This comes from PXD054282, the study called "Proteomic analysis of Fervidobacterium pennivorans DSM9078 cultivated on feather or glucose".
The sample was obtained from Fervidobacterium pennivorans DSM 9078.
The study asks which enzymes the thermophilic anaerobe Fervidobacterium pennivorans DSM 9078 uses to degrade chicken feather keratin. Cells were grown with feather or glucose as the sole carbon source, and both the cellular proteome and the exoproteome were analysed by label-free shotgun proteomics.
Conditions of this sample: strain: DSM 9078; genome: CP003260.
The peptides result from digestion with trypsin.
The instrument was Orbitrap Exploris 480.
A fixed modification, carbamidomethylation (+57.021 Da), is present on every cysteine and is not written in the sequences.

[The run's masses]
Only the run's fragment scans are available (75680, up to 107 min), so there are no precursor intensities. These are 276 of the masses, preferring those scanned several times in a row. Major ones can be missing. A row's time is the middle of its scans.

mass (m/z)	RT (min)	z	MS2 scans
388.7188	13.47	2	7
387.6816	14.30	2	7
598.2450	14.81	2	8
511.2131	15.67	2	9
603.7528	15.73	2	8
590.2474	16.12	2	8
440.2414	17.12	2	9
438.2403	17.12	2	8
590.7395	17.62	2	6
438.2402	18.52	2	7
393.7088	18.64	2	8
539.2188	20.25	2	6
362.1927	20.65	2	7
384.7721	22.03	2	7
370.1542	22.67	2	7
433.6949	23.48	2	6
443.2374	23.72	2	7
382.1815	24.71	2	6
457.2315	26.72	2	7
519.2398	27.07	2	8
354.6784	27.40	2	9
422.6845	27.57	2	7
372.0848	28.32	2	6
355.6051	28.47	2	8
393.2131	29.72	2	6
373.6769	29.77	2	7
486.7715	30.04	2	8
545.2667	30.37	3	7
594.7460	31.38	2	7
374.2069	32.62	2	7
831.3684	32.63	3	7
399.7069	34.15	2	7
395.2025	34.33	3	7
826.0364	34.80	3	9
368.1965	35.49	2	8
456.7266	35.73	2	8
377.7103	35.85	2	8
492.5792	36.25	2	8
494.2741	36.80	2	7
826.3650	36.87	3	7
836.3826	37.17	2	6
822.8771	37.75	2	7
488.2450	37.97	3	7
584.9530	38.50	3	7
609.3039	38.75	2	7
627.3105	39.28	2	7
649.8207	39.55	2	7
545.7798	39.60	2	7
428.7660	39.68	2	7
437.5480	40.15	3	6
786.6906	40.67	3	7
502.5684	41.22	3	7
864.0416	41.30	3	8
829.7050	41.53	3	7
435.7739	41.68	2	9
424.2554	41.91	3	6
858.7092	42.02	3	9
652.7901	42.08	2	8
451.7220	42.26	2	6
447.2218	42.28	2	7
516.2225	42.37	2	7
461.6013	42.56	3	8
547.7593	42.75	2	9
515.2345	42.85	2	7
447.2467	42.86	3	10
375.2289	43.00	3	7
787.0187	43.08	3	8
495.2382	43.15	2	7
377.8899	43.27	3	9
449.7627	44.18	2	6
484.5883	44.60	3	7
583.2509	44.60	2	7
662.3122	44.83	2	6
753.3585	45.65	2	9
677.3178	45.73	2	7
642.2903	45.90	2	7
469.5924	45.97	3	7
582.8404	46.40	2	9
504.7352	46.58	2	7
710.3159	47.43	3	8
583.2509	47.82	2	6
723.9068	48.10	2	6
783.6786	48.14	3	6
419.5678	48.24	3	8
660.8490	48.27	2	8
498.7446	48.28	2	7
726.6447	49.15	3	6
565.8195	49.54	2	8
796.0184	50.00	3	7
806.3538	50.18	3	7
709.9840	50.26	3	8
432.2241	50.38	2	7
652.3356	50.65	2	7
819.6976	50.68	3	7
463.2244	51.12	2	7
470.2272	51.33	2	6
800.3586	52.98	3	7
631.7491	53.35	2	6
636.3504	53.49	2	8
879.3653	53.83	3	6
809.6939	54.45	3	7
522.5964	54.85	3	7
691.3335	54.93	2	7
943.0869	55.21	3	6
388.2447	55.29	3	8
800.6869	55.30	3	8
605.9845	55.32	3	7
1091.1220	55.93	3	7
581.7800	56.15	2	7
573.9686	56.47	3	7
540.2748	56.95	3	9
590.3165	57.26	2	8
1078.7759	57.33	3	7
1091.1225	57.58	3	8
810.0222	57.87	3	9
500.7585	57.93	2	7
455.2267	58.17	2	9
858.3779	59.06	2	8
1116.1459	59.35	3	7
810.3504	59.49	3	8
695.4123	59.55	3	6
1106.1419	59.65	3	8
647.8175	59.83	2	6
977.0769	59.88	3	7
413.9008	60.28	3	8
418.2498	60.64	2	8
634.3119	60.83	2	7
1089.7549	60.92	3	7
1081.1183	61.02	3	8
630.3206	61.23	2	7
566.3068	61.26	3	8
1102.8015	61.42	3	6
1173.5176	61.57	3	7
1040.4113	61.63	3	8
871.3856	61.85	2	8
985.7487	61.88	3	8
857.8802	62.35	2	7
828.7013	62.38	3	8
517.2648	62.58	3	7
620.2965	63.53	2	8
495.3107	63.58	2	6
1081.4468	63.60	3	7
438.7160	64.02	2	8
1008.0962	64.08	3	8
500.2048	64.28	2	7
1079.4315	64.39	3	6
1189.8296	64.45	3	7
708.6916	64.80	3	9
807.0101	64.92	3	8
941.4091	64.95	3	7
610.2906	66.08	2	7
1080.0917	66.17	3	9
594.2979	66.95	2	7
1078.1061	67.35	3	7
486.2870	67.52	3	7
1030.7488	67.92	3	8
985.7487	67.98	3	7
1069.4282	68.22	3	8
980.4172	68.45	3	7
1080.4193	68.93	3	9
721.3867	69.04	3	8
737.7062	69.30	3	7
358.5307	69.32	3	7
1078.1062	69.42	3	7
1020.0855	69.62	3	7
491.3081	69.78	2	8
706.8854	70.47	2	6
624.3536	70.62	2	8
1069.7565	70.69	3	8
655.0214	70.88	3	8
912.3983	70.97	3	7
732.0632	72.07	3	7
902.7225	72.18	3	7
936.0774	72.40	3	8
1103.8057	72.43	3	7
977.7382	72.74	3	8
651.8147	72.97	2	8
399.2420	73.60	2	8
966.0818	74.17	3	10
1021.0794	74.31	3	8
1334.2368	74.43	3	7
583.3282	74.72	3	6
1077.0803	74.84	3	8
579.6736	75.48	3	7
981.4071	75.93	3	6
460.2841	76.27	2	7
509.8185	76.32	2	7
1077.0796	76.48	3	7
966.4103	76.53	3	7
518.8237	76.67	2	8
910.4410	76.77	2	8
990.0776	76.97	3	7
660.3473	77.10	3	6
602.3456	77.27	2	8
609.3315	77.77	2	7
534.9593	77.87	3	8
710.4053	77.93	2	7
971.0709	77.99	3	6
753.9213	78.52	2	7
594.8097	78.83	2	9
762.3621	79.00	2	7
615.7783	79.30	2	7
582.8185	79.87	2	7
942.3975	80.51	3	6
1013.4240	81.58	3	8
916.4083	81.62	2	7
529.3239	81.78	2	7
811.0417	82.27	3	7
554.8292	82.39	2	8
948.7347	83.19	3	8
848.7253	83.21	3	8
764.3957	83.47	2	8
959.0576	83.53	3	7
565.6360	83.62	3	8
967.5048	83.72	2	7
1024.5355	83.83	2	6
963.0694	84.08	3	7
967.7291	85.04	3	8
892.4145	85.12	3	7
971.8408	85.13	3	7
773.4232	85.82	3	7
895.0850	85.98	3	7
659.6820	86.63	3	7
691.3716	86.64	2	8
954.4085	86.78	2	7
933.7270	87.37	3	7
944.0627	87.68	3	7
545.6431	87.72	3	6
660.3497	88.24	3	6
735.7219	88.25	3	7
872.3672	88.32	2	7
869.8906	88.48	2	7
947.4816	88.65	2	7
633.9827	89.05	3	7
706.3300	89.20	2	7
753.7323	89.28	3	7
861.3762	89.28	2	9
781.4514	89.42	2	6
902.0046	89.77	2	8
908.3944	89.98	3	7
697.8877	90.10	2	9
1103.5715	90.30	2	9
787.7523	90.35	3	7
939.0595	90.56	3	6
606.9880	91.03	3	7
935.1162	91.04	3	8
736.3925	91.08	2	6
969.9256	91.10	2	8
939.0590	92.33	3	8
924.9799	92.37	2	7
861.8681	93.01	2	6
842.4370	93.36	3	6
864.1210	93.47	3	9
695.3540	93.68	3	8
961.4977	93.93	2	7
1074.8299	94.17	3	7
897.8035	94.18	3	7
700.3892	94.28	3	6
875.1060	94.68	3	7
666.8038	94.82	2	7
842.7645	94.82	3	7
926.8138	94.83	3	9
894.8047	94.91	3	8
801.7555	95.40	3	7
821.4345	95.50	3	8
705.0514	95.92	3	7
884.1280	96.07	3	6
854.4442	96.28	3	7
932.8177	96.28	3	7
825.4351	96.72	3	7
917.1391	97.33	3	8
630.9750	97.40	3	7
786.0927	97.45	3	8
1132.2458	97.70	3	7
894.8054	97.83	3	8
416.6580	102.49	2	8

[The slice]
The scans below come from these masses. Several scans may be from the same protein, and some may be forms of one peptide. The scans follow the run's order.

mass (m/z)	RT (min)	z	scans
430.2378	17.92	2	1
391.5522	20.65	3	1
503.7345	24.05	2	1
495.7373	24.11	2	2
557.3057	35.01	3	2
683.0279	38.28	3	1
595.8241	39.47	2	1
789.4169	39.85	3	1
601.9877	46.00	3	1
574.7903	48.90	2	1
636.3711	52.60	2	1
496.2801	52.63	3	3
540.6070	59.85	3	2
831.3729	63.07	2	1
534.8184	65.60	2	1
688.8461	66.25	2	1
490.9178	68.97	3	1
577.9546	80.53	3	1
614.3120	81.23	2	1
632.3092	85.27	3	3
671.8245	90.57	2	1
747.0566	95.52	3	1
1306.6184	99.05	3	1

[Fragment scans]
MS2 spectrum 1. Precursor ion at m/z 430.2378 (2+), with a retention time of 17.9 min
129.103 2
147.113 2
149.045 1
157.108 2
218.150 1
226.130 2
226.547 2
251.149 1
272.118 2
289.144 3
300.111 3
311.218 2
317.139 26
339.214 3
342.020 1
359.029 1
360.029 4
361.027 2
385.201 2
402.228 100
Putative IDs: no reliable match

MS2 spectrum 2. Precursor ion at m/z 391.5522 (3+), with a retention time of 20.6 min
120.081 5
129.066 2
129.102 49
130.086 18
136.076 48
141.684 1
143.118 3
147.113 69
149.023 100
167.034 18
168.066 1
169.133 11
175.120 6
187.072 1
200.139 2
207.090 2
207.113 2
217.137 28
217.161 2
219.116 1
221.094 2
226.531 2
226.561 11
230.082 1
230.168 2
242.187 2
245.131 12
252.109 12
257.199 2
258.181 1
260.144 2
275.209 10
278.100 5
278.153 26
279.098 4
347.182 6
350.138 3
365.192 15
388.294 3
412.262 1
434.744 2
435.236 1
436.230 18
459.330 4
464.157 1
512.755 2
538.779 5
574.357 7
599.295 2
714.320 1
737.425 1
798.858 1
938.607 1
Putative IDs:
* HNLAYDAIKK	firm
Source protein: Beta-glucosidase/6-phospho-beta-glucosidase/beta-galactosidase (Ferpe_1843, H9UEF1)
Assignments: y1 147.113 | y1-H2O 129.102 | imm Y 136.076 | y1-NH3 130.086 | b4 436.230 | b3 365.192 | b2 252.109 | y2 275.209 | y5 574.357 | b3-H2O 347.182 | y4 459.330 | int. YD 279.098 | y3 388.294 | int. AYD 350.138 | y4^2+ 230.168 | y2-H2O 257.199 | b5 599.295 | int. IK 242.187 | y6 737.425 | b6 714.320 | y2-NH3 258.181 | int. DA 187.072

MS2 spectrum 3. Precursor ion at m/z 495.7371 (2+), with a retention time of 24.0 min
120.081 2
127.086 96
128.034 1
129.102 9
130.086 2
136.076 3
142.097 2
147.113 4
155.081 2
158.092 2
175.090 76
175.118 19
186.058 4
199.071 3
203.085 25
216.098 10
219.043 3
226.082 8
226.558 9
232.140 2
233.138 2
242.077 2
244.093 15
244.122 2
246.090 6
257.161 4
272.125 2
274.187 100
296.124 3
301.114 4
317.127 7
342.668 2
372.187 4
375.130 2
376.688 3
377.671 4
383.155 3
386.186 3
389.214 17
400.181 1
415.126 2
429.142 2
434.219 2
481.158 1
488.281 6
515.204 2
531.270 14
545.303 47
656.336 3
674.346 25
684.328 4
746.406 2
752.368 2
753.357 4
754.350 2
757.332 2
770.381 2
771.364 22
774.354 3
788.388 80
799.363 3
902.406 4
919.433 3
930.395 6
Putative IDs:
* AMNEGVDVR	firm
Source protein: Beta-glucosidase/6-phospho-beta-glucosidase/beta-galactosidase (Ferpe_1843, H9UEF1)
Assignments: y2 274.187 | y7 788.388 | a2 175.090 | y5 545.303 | y6 674.346 | b2 203.085 | y7-NH3 771.364 | y1 175.118 | y3 389.214 | int. NE 244.093 | int. NE-CO 216.098 | int. NE-H2O 226.082 | b3 317.127 | y4 488.281 | int. MN 246.090 | y3-NH3 372.187 | y8-NH3 902.406 | y2-NH3 257.161 | int. NEG 301.114 | y8 919.433 | y6-H2O 656.336 | y7-NH3^2+ 386.186 | y1-NH3 158.092 | int. MNE 375.130 | y7-H2O 770.381 | int. GVD 272.125 | b4-NH3 429.142 | int. NEGV 400.181

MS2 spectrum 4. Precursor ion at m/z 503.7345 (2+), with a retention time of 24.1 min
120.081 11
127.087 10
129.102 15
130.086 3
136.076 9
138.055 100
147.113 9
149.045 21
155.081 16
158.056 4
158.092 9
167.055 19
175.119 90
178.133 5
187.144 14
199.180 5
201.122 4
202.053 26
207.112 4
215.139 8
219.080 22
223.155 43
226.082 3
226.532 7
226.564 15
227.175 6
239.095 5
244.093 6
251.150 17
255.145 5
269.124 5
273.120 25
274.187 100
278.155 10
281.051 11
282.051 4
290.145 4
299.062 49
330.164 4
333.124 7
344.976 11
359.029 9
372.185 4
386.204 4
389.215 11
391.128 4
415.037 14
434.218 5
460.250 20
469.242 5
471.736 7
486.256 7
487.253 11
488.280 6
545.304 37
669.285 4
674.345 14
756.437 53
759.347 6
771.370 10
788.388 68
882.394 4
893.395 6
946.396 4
Compared with scan 3, this peptide measures about 15.99 Da heavier. The peaks in common include scan 3's y1, y2, y3, y4, y5, y6 and y7. Moved by the same mass: that scan's b2 to 219.080, b3 to 333.124.
Putative IDs:
* AM[+15.9949]NEGVDVR	firm
Source protein: Beta-glucosidase/6-phospho-beta-glucosidase/beta-galactosidase (Ferpe_1843, H9UEF1)
Assignments: y2 274.187 | y1 175.119 | y7 788.388 | y5 545.304 | b2 219.080 | b2-CH4SO 155.081 | y6 674.345 | y3 389.215 | y7-NH3 771.370 | y1-NH3 158.092 | b3 333.124 | prec-CH4SO^2+ 471.736 | y4 488.280 | b3-CH4SO 269.124 | b7-CH4SO 669.285 | y3-NH3 372.185 | int. M[+15.9949]NE 391.128

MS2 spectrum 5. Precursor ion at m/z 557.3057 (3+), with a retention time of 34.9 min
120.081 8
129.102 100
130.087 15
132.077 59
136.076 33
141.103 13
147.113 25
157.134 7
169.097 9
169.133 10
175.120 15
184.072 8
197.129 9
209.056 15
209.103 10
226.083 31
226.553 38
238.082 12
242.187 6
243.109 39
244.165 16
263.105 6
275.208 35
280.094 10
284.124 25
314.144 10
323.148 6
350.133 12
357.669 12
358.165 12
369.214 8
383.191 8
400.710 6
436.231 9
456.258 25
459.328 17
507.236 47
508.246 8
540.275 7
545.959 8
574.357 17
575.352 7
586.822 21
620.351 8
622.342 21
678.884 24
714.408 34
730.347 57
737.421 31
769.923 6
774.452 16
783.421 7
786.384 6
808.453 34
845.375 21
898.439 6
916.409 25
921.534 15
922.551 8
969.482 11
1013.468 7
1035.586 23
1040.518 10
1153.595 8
Against scan 2, this peptide measures about 497.26 Da heavier. Shared peaks include scan 2's y1, y2, y4, y5 and y6.
Putative IDs:
* NQALAHNLAYDAIKK	firm
Source protein: Beta-glucosidase/6-phospho-beta-glucosidase/beta-galactosidase (Ferpe_1843, H9UEF1)
Assignments: y1-H2O 129.102 | b2 243.109 | y2 275.208 | y13^2+ 714.408 | y7 808.453 | imm Y 136.076 | b2-NH3 226.083 | y6 737.421 | y1 147.113 | y12^2+ 678.884 | y9 1035.586 | y11^2+ 622.342 | y10^2+ 586.822 | y4 459.328 | y5 574.357 | y8 921.534 | y1-NH3 130.087 | int. AYD 350.133 | b3 314.144 | int. LAHN 436.231 | y6^2+ 369.214 | b10-NH3^2+ 540.275 | int. AHN 323.148 | y14-NH3^2+ 769.923

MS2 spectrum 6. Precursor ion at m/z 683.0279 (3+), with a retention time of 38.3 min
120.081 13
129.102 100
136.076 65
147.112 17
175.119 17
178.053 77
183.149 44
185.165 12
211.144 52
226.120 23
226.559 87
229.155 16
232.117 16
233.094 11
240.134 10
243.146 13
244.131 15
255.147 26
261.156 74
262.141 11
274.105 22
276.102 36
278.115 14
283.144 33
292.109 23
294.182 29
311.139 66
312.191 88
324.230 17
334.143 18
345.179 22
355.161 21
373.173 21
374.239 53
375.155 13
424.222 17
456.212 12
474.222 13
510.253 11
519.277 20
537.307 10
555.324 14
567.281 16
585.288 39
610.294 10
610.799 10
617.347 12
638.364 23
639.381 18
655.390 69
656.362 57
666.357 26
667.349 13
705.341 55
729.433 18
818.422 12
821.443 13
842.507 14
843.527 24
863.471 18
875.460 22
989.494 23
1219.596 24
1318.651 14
Putative IDs:
* YNKPLIVTENGIADEKDK	firm
Source protein: Beta-glucosidase/6-phospho-beta-glucosidase/beta-galactosidase (Ferpe_1843, H9UEF1)
Assignments: y1-H2O 129.102 | imm Y 136.076 | y6 705.341 | y11 1219.596 | y9 989.494 | y8 875.460 | y4 519.277 | b6 729.433 | y1 147.112 | y2-H2O 244.131 | b2 278.115 | y12 1318.651 | y15^2+ 821.443 | y7 818.422 | y2 262.141 | y11^2+ iso1 610.799 | y11^2+ 610.294

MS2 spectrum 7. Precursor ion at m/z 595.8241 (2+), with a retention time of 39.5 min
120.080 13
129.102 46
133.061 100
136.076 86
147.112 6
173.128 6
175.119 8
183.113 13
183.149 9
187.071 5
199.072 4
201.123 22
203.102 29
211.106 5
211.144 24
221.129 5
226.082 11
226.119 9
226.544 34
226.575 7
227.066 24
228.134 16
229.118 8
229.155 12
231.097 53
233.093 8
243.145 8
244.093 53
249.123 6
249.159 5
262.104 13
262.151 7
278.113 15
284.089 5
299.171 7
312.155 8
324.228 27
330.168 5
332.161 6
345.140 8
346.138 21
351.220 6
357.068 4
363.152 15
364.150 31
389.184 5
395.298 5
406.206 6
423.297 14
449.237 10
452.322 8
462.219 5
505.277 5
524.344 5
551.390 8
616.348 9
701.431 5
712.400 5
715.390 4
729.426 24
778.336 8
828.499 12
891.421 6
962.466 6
Against scan 6, the neutral mass is about 856.43 Da lighter. Shared peaks include scan 6's b2 and b6. Moved by the same mass: that scan's y9 to 133.061 (y1 here), y12 to 462.219 (y4 here).
Putative IDs:
* YNKPLIVTEN	firm
Source protein: Beta-glucosidase/6-phospho-beta-glucosidase/beta-galactosidase (Ferpe_1843, H9UEF1)
Assignments: y1 133.061 | imm Y 136.076 | y2-H2O 244.093 | int. PLI 324.228 | b6 729.426 | y3 363.152 | b2 278.113 | int. PLIV 423.297 | y2 262.104 | b7 828.499 | b5 616.348 | int. VTE-H2O 312.155 | int. KPLI 452.322 | y3-H2O 345.140 | b3 406.206 | b6-NH3 712.400 | b3-NH3 389.184 | int. VTE 330.168 | a6 701.431 | y4 462.219 | int. PLIVT 524.344

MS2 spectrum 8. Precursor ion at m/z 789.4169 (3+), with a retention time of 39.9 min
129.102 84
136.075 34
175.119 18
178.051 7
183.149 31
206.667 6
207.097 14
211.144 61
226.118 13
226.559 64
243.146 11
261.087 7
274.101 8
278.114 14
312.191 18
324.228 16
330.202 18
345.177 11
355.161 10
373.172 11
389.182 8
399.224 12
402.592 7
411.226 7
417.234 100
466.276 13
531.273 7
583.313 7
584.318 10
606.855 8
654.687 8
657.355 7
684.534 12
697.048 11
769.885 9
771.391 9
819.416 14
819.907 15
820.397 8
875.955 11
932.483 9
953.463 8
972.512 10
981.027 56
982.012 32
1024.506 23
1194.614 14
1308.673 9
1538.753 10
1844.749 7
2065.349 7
Against scan 6, the neutral mass is about 319.17 Da heavier. Shared peaks include that scan's b2. Moved by the same mass: that scan's y1 to 466.276 (y3 here), y6 to 1024.506 (y8 here), y8 to 1194.614 (y10 here), y9 to 1308.673 (y11 here), y11 to 1538.753 (y13 here).
Putative IDs:
* YNKPLIVTENGIADEKDKYR	firm
Source protein: Beta-glucosidase/6-phospho-beta-glucosidase/beta-galactosidase (Ferpe_1843, H9UEF1)
Assignments: y17^2+ 981.027 | imm Y 136.075 | y8 1024.506 | y1 175.119 | int. PLI 324.228 | y10 1194.614 | b2 278.114 | y14^2+ 819.416 | y3 466.276 | y18^3+ 697.048 | int. DEK 373.172 | y15^2+ 875.955 | y13 1538.753 | int. DEK-H2O 355.161 | y17-NH3^2+ 972.512 | y16^2+ 932.483 | y13^2+ 769.885 | y11 1308.673 | b3-NH3 389.182 | y7 953.463 | b2-NH3 261.087

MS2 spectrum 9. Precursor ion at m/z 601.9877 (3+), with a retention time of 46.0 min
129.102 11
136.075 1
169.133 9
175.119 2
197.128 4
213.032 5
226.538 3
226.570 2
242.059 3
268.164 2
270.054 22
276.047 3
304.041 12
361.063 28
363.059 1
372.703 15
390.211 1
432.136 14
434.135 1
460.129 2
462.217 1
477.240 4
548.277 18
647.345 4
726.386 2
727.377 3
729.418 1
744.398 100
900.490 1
Putative IDs:
* YNKPLIVTENGIADEK	tentative
Source protein: Beta-glucosidase/6-phospho-beta-glucosidase/beta-galactosidase (Ferpe_1843, H9UEF1), if the peptide is right
Assignments: y1-H2O 129.102 | imm Y 136.075 | y4 462.217 | b6 729.418

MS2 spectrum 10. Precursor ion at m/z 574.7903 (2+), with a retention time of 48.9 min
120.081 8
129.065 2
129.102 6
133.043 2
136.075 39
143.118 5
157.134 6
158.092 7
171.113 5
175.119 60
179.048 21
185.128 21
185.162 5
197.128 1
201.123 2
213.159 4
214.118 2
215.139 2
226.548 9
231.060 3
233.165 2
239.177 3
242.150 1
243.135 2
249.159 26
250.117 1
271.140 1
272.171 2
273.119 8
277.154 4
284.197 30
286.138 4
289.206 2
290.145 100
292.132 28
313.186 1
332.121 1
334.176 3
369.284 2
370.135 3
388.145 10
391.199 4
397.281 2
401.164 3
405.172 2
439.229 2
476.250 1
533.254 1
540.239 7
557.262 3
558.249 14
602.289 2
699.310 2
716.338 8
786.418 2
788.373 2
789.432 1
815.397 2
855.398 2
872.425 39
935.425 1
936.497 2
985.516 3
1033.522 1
Putative IDs:
* YIGVNYYTR	firm
Source protein: Beta-glucosidase/6-phospho-beta-glucosidase/beta-galactosidase (Ferpe_1843, H9UEF1)
Assignments: y1 175.119 | imm Y 136.075 | y7 872.425 | a2 249.159 | y5 716.338 | y1-NH3 158.092 | b2 277.154 | b3 334.176 | y8 985.516 | y6 815.397 | y3 439.229 | y4 602.289 | y5-NH3 699.310 | b7-H2O 855.398 | int. GVN 271.140

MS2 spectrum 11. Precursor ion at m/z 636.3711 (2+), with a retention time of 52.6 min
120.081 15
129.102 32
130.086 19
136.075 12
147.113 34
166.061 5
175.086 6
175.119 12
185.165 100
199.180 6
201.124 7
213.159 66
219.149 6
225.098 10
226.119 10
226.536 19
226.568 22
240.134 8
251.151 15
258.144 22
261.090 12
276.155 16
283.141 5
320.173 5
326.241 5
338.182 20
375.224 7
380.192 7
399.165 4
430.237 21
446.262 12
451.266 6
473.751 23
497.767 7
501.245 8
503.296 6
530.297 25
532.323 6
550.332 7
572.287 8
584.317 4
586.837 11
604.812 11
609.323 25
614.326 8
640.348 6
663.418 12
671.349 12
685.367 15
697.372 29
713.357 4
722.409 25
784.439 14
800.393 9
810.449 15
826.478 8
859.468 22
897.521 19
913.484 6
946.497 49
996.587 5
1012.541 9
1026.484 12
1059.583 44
Putative IDs:
* VIISHLYAVEK	firm
Source protein: Beta-glucosidase/6-phospho-beta-glucosidase/beta-galactosidase (Ferpe_1843, H9UEF1)
Assignments: a2 185.165 | b2 213.159 | y8 946.497 | y9 1059.583 | y1 147.113 | y1-H2O 129.102 | y6 722.409 | y5 609.323 | y9^2+ 530.297 | y8^2+ 473.751 | y2-H2O 258.144 | y7 859.468 | y7^2+ 430.237 | int. ISH 338.182 | y1-NH3 130.086 | b8 897.521 | y2 276.155 | int. HL 251.151 | y4 446.262 | b6 663.418 | imm Y 136.075 | y10^2+ 586.837 | int. SH 225.098 | int. SHLY 501.245 | b7 826.478 | int. IS 201.124 | y3 375.224 | b5 550.332 | int. IISH 451.266 | b5-H2O 532.323 | b9 996.587 | b3 326.241 | int. ISH-H2O 320.173

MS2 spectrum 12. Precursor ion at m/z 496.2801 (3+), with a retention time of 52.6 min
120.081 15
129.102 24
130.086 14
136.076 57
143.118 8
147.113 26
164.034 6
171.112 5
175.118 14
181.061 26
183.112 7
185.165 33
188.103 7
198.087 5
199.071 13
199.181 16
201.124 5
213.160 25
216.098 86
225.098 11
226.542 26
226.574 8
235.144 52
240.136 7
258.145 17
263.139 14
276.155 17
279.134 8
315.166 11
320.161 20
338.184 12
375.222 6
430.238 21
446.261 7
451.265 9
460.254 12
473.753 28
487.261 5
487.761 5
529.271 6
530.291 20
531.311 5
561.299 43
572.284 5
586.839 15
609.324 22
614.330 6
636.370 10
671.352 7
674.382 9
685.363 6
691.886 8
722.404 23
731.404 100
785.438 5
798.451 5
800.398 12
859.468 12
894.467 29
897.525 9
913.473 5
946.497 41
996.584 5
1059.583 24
Relative to scan 11, the neutral mass is about 215.09 Da heavier. Shared peaks include scan 11's y6, y7, y7^2+, y8, y8^2+, y9, y9^2+ and y10^2+.
Putative IDs:
* SQVIISHLYAVEK	firm
Source protein: Beta-glucosidase/6-phospho-beta-glucosidase/beta-galactosidase (Ferpe_1843, H9UEF1)
Assignments: b2 216.098 | imm Y 136.076 | y8 946.497 | int. VI-CO 185.165 | y8^2+ 473.753 | y1 147.113 | int. VI 213.160 | y1-H2O 129.102 | y9 1059.583 | y6 722.404 | y5 609.324 | y7^2+ 430.238 | y9^2+ 530.291 | y2 276.155 | y2-H2O 258.145 | y10^2+ 586.839 | y1-NH3 130.086 | b2-NH3 199.071 | y7 859.468 | int. ISH 338.184 | b3 315.166 | int. SH 225.098 | y11^2+ 636.370 | int. IISH 451.265 | int. AV-CO 143.118 | y12-NH3^2+ 691.886 | y4 446.261 | a2 188.103 | int. IS-H2O 183.112 | y3 375.222 | int. AV 171.112 | int. IS 201.124 | b2-H2O 198.087
Apparently also in the isolation window: VYGITGLDR, charge 2, m/z 497.27; its peaks: y1 175.118 | b2 263.139 | b3 320.161 | y4 460.254 | y5 561.299 | y6 674.382 | y7 731.404 | y8 894.467

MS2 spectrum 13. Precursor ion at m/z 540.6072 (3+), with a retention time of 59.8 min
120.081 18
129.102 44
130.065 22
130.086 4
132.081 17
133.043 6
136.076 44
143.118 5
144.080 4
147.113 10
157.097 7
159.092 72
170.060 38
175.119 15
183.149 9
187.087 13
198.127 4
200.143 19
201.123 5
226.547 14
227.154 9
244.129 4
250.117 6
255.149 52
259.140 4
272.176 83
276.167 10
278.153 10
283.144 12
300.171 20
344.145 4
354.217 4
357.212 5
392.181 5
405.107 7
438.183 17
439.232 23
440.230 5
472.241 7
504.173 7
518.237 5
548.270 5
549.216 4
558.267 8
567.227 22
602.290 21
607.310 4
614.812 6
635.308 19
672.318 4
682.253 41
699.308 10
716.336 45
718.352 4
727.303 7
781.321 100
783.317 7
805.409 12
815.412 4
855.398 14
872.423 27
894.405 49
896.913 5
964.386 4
Relative to scan 10, this peptide measures about 471.23 Da heavier. Shared peaks include scan 10's y1, y3, y4, y5, y6 and y7. Moved by the same mass: that scan's b3 to 805.409 (b7 here).
Putative IDs:
* DKIDYIGVNYYTR	firm
Source protein: Beta-glucosidase/6-phospho-beta-glucosidase/beta-galactosidase (Ferpe_1843, H9UEF1)
Assignments: y5 716.336 | imm Y 136.076 | y7 872.423 | y3 439.232 | y4 602.290 | b5 635.308 | y1 175.119 | y7-NH3 855.398 | b7 805.409 | y5-NH3 699.308 | y2 276.167 | b4 472.241 | int. IDY 392.181 | b3 357.212 | a5 607.310 | y2-NH3 259.140 | y6 815.412 | b2 244.129
Apparently also in the isolation window: WLVDECMK, charge 2, m/z 540.75; its peaks: y1 147.113 | y2 278.153 | b2 300.171 | y3 438.183 | y4 567.227 | y5 682.253 | y6 781.321 | y7 894.405

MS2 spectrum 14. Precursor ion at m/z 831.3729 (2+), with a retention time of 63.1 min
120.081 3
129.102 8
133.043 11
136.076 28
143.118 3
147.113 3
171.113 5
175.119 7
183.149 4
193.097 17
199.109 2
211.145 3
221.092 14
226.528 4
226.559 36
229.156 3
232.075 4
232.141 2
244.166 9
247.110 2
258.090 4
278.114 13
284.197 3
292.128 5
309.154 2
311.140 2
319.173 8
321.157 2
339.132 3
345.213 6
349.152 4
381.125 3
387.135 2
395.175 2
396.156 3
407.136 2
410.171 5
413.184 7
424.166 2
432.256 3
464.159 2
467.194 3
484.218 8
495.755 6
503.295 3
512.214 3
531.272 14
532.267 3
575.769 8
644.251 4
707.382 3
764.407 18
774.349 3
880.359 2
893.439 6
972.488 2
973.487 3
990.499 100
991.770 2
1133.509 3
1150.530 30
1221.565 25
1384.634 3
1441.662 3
Putative IDs:
* GYGYACPEGGFALSGR	firm
Source protein: Beta-glucosidase/6-phospho-beta-glucosidase/beta-galactosidase (Ferpe_1843, H9UEF1)
Assignments: y10 990.499 | y11 1150.530 | imm Y 136.076 | y12 1221.565 | y8 764.407 | a2 193.097 | b2 221.092 | b3 278.114 | imm C(cam) 133.043 | a5 484.218 | y3 319.173 | y11^2+ 575.769 | y1 175.119 | y10^2+ 495.755 | y9 893.439 | int. GYA 292.128 | int. AC 232.075 | int. CP 258.090 | y11-NH3 1133.509 | y5 503.295 | y7 707.382 | y14 1441.662 | b5 512.214 | imm F 120.081 | y4 432.256 | y13 1384.634 | y2 232.141 | y10-H2O 972.488 | int. CPE 387.135

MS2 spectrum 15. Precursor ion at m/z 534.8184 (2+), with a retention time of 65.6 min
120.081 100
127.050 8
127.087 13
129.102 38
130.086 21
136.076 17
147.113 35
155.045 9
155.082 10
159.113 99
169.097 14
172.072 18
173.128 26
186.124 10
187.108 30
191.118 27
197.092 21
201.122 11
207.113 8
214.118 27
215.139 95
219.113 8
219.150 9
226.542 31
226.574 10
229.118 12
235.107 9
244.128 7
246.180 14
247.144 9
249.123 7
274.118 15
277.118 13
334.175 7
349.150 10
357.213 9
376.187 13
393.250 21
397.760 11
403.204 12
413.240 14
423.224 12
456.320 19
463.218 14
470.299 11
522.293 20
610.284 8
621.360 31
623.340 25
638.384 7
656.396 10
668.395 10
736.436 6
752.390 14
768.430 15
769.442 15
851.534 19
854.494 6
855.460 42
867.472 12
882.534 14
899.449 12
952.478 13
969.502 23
Putative IDs:
* SVIDKLPTPV	tentative
Source protein: Beta-glucosidase/6-phospho-beta-glucosidase/beta-galactosidase (Ferpe_1843, H9UEF1), if the peptide is right
Assignments: a2 159.113 | y2 215.139 | b2 187.108 | y7 769.442 | b2-H2O 169.097 | y8 882.534 | y4 413.240 | int. IDKL 470.299 | b6 656.396 | int. IDK 357.213 | b6-H2O 638.384 | b8 854.494 | b7-NH3 736.436

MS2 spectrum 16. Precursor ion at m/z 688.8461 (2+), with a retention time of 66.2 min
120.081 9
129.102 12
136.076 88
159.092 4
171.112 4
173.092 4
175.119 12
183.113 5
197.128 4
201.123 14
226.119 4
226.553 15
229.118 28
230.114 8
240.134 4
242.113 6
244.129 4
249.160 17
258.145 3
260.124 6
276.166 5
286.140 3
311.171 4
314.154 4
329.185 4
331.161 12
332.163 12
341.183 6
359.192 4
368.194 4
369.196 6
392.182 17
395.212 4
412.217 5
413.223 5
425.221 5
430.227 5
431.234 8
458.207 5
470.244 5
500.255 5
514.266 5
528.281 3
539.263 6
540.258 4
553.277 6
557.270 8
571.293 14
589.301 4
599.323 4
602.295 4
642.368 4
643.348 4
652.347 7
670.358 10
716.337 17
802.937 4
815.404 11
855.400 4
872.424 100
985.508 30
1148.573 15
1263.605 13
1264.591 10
Relative to scan 10, the neutral mass is about 228.11 Da heavier. The peaks in common include that scan's y1, y4, y5, y6, y7 and y8.
Putative IDs:
* IDYIGVNYYTR	firm
Source protein: Beta-glucosidase/6-phospho-beta-glucosidase/beta-galactosidase (Ferpe_1843, H9UEF1)
Assignments: y7 872.424 | imm Y 136.076 | y8 985.508 | b2 229.118 | b3 392.182 | y5 716.337 | y9 1148.573 | a2 201.123 | y10 1263.605 | y1 175.119 | y6 815.404 | y2 276.166 | b6-H2O 643.348 | int. IG 171.112 | y7-NH3 855.400 | y4 602.295

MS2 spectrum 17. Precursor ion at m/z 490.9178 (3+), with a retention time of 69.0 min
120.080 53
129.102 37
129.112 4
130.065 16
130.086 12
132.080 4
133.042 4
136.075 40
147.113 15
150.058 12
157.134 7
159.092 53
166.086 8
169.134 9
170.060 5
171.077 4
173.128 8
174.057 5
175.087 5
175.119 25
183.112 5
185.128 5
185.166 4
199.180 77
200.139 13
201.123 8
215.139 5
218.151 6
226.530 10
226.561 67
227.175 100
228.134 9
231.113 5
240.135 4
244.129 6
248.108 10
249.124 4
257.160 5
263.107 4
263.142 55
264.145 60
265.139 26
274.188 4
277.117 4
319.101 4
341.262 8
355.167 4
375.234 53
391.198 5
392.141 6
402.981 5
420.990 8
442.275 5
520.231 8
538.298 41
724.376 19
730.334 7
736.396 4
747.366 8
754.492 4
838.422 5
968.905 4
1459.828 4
Putative IDs:
* KDFELNWYTVR	firm
Source protein: Beta-glucosidase/6-phospho-beta-glucosidase/beta-galactosidase (Ferpe_1843, H9UEF1)
Assignments: y3 375.234 | imm F 120.080 | imm W 159.092 | y4 538.298 | imm Y 136.075 | y1 175.119 | y5 724.376 | b6 747.366 | b6-NH3 730.334 | b2 244.129 | b3 391.198 | y6 838.422 | y2-NH3 257.160 | y2 274.188 | imm R 129.112

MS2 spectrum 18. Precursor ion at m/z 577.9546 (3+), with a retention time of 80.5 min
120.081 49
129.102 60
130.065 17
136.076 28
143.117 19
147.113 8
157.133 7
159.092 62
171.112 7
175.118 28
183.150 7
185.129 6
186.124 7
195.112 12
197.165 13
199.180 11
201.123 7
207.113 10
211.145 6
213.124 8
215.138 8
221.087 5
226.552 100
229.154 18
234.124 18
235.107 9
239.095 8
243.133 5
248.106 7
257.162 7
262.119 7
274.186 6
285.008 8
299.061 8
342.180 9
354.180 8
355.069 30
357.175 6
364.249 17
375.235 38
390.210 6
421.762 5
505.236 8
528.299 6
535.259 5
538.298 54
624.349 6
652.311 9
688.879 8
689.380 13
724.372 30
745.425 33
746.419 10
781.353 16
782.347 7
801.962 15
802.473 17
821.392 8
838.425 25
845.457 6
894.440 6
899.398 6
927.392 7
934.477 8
Relative to scan 17, this peptide measures about 261.11 Da heavier. Recurring here: that scan's y1, y2, y3, y4, y5 and y6. Shifted by that mass: that scan's b2 to 505.236 (b4 here), b3 to 652.311 (b5 here).
Putative IDs:
* NFKDFELNWYTVR	firm
Source protein: Beta-glucosidase/6-phospho-beta-glucosidase/beta-galactosidase (Ferpe_1843, H9UEF1)
Assignments: imm W 159.092 | y4 538.298 | imm F 120.081 | y3 375.235 | y5 724.372 | imm Y 136.076 | y1 175.118 | y6 838.425 | a2 234.124 | b6 781.353 | b5 652.311 | y5-NH3^2+ 354.180 | y6-NH3 821.392 | b4 505.236 | y7-NH3 934.477 | int. EL-CO 215.138 | b2 262.119 | y2-NH3 257.162 | int. TV 201.123 | y2 274.186 | int. ELN 357.175 | b7 894.440 | b3 390.210 | int. EL 243.133

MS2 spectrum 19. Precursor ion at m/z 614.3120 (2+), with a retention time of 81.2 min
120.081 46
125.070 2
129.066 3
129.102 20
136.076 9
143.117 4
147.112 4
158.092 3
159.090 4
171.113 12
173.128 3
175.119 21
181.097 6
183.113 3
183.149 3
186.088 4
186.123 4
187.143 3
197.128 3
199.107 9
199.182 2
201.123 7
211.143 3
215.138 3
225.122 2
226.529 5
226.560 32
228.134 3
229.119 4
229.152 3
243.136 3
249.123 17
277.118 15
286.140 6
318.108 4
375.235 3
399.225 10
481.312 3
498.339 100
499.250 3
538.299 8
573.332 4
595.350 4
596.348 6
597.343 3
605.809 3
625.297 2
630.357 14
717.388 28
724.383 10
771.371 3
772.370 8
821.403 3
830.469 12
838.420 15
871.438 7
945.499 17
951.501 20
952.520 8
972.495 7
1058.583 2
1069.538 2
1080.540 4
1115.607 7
Against scan 17, the neutral mass is about 243.12 Da lighter. Recurring here: scan 17's y1, y3, y4, y5 and y6.
Putative IDs:
* FELNWYTVR	firm
Source protein: Beta-glucosidase/6-phospho-beta-glucosidase/beta-galactosidase (Ferpe_1843, H9UEF1)
Assignments: imm F 120.081 | y1 175.119 | y7 951.501 | a2 249.123 | b2 277.118 | y6 838.420 | y5 724.383 | imm Y 136.076 | y4 538.299 | imm W 159.090 | y8 1080.540 | y1-NH3 158.092 | y3 375.235

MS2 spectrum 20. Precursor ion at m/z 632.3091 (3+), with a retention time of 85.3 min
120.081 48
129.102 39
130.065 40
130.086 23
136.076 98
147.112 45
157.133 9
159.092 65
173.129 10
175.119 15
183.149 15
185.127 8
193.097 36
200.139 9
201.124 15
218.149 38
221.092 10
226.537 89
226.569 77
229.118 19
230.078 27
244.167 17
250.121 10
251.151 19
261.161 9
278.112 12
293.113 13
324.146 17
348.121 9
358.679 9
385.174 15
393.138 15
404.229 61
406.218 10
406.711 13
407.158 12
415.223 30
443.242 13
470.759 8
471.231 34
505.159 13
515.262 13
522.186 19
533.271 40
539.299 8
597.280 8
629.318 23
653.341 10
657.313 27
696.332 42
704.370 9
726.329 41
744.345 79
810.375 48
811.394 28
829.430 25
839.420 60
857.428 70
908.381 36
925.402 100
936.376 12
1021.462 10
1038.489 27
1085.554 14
Putative IDs:
* GYLHWSIIDNYEWAK	firm
Source protein: Beta-glucosidase/6-phospho-beta-glucosidase/beta-galactosidase (Ferpe_1843, H9UEF1)
Assignments: y7 925.402 | imm Y 136.076 | b6 744.345 | b7 857.428 | imm W 159.092 | y3 404.229 | b7-H2O 839.420 | y6 810.375 | y1 147.112 | y5 696.332 | b6-H2O 726.329 | y4 533.271 | y1-H2O 129.102 | y2 218.149 | y7-NH3 908.381 | a2 193.097 | b4 471.231 | y8 1038.489 | int. DN 230.078 | b5 657.313 | a7 829.430 | y1-NH3 130.086 | a5 629.318 | int. LH 251.151 | int. DNYE 522.186 | int. ID 229.118 | int. HW 324.146 | int. DNY 393.138 | y2-NH3 201.124 | a4 443.242 | y4-H2O 515.262 | int. YE 293.113 | int. NY 278.112 | int. NYE 407.158 | b2 221.092 | y8-NH3 1021.462 | y2-H2O 200.139

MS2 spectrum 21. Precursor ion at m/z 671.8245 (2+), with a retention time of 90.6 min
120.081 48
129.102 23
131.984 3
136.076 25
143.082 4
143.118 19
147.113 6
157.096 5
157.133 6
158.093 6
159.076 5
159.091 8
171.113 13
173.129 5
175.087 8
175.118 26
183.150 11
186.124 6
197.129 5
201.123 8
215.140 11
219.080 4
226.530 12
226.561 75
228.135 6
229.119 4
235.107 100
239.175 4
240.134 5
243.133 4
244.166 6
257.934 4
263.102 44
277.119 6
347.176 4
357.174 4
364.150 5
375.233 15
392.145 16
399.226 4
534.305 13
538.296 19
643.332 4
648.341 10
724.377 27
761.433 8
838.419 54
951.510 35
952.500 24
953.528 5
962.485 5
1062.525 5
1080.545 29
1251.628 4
Against scan 19, this peptide measures about 115.02 Da heavier. The peaks in common include scan 19's y1, y3, y4, y5, y6, y7 and y8. Moved by the same mass: scan 19's b2 to 392.145 (b3 here).
Putative IDs:
* DFELNWYTVR	firm
Source protein: Beta-glucosidase/6-phospho-beta-glucosidase/beta-galactosidase (Ferpe_1843, H9UEF1)
Assignments: a2 235.107 | y6 838.419 | imm F 120.081 | b2 263.102 | y7 951.510 | y8 1080.545 | y5 724.377 | y1 175.118 | imm Y 136.076 | y4 538.296 | b3 392.145 | y3 375.233 | int. EL-CO 215.140 | imm W 159.091 | int. TV 201.123 | int. LN 228.135 | int. FE 277.119 | y1-NH3 158.093 | y8-H2O 1062.525 | int. TV-CO 173.129 | a3 364.150 | int. ELN 357.174 | int. EL 243.133

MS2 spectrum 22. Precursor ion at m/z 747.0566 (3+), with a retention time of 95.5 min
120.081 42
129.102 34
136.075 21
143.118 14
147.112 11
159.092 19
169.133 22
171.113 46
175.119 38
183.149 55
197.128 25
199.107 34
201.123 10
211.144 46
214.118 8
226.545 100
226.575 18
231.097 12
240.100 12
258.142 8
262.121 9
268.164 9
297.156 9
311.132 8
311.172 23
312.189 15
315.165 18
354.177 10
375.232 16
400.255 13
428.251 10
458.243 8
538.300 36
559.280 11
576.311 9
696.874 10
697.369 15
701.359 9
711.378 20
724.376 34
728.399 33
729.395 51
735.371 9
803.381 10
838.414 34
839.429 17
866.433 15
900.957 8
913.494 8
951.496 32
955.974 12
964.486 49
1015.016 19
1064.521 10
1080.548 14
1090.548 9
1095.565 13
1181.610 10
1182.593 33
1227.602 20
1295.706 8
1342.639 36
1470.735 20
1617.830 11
Against scan 18, the neutral mass is about 507.31 Da heavier. The peaks in common include scan 18's y1, y3, y4, y5 and y6.
Putative IDs:
* LPTPVNFKDFELNWYTVR	firm
Source protein: Beta-glucosidase/6-phospho-beta-glucosidase/beta-galactosidase (Ferpe_1843, H9UEF1)
Assignments: a2 183.149 | y15^2+ 964.486 | int. PT-CO 171.113 | b2 211.144 | imm F 120.081 | y1 175.119 | y4 538.300 | y10 1342.639 | int. PT 199.107 | y5 724.376 | y6 838.414 | y7 951.496 | int. PV 197.128 | int. PVN 311.172 | int. PV-CO 169.133 | imm Y 136.075 | y11 1470.735 | y9 1227.602 | y16^2+ 1015.016 | imm W 159.092 | y3 375.232 | b3 312.189 | y13^2+ 866.433 | y8 1080.548 | y15-NH3^2+ 955.974 | y12 1617.830 | int. TV 201.123 | y5-NH3^2+ 354.177 | int. PVNFKD 701.359 | int. VN 214.118

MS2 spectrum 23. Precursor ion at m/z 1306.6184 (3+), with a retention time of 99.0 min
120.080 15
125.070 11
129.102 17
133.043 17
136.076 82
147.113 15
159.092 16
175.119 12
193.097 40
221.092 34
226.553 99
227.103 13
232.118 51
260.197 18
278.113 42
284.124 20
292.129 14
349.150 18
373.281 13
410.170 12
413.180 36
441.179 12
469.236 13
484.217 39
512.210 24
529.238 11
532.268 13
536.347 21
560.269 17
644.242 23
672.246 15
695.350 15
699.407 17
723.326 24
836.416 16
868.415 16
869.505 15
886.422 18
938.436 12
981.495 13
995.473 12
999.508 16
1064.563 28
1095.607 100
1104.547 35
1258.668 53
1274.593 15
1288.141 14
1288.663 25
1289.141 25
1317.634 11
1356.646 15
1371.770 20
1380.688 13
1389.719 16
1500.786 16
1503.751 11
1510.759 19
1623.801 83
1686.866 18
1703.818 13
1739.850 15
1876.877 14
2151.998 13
Relative to scan 14, this peptide measures about 2256.10 Da heavier. Recurring here: that scan's b2, b3 and b5. Moved by the same mass, divided by the ion's charge: that scan's y10^2+ to 1623.801 (y29^2+ here), y11^2+ to 1703.818 (y30^2+ here).
Putative IDs:
* GYGYACPEGGFALSGRPASEFGWEIYPEGLYYLLK	firm
Source protein: Beta-glucosidase/6-phospho-beta-glucosidase/beta-galactosidase (Ferpe_1843, H9UEF1)
Assignments: y9 1095.607 | y29^2+ 1623.801 | imm Y 136.076 | y10 1258.668 | b3 278.113 | a2 193.097 | a5 484.217 | a4 413.180 | b2 221.092 | b5 512.210 | y4 536.347 | y11 1371.770 | int. PEG 284.124 | y27^2+ 1510.759 | y13 1686.866 | y2 260.197 | y5 699.407 | int. PEGLY 560.269 | y1-H2O 129.102 | imm C(cam) 133.043 | imm W 159.092 | y12 1500.786 | b6 672.246 | y7 869.505 | y1 147.113 | imm F 120.080 | int. GYA 292.129 | y22^2+ 1288.141 | y30^2+ 1703.818 | y3 373.281 | int. PE 227.103 | b4 441.179

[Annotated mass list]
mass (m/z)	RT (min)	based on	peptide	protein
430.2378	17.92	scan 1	unassigned	-
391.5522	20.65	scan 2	HNLAYDAIKK	Beta-glucosidase/6-phospho-beta-glucosidase/beta-galactosidase (H9UEF1)
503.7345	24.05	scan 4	AM[+15.9949]NEGVDVR	Beta-glucosidase/6-phospho-beta-glucosidase/beta-galactosidase (H9UEF1)
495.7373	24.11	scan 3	AMNEGVDVR	Beta-glucosidase/6-phospho-beta-glucosidase/beta-galactosidase (H9UEF1)
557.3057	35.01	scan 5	NQALAHNLAYDAIKK	Beta-glucosidase/6-phospho-beta-glucosidase/beta-galactosidase (H9UEF1)
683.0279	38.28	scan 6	YNKPLIVTENGIADEKDK	Beta-glucosidase/6-phospho-beta-glucosidase/beta-galactosidase (H9UEF1)
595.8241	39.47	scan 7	YNKPLIVTEN	Beta-glucosidase/6-phospho-beta-glucosidase/beta-galactosidase (H9UEF1)
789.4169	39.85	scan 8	YNKPLIVTENGIADEKDKYR	Beta-glucosidase/6-phospho-beta-glucosidase/beta-galactosidase (H9UEF1)
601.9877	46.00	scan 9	YNKPLIVTENGIADEK (uncertain)	Beta-glucosidase/6-phospho-beta-glucosidase/beta-galactosidase (H9UEF1), if the peptide is right
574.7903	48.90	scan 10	YIGVNYYTR	Beta-glucosidase/6-phospho-beta-glucosidase/beta-galactosidase (H9UEF1)
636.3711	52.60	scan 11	VIISHLYAVEK	Beta-glucosidase/6-phospho-beta-glucosidase/beta-galactosidase (H9UEF1)
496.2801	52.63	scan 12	SQVIISHLYAVEK	Beta-glucosidase/6-phospho-beta-glucosidase/beta-galactosidase (H9UEF1)
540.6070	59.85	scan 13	DKIDYIGVNYYTR	Beta-glucosidase/6-phospho-beta-glucosidase/beta-galactosidase (H9UEF1)
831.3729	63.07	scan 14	GYGYACPEGGFALSGR	Beta-glucosidase/6-phospho-beta-glucosidase/beta-galactosidase (H9UEF1)
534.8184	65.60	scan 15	SVIDKLPTPV (uncertain)	Beta-glucosidase/6-phospho-beta-glucosidase/beta-galactosidase (H9UEF1), if the peptide is right
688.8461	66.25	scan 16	IDYIGVNYYTR	Beta-glucosidase/6-phospho-beta-glucosidase/beta-galactosidase (H9UEF1)
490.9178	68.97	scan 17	KDFELNWYTVR	Beta-glucosidase/6-phospho-beta-glucosidase/beta-galactosidase (H9UEF1)
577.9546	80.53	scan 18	NFKDFELNWYTVR	Beta-glucosidase/6-phospho-beta-glucosidase/beta-galactosidase (H9UEF1)
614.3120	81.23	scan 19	FELNWYTVR	Beta-glucosidase/6-phospho-beta-glucosidase/beta-galactosidase (H9UEF1)
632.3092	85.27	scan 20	GYLHWSIIDNYEWAK	Beta-glucosidase/6-phospho-beta-glucosidase/beta-galactosidase (H9UEF1)
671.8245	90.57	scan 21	DFELNWYTVR	Beta-glucosidase/6-phospho-beta-glucosidase/beta-galactosidase (H9UEF1)
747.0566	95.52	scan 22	LPTPVNFKDFELNWYTVR	Beta-glucosidase/6-phospho-beta-glucosidase/beta-galactosidase (H9UEF1)
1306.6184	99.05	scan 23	GYGYACPEGGFALSGRPASEFGWEIYPEGLYYLLK	Beta-glucosidase/6-phospho-beta-glucosidase/beta-galactosidase (H9UEF1)

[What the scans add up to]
- Scans 2, 3, 4, 5, 6, 7, 8, 10, 11, 12, 13, 14, 16, 17, 18, 19, 20, 21, 22 and 23: 19 peptides of Beta-glucosidase/6-phospho-beta-glucosidase/beta-galactosidase (Ferpe_1843, H9UEF1). These scans cover residues 226-240, 283-295, 301-353 and 359-415 of its 465 residues. Scans 9 and 15 may belong here too.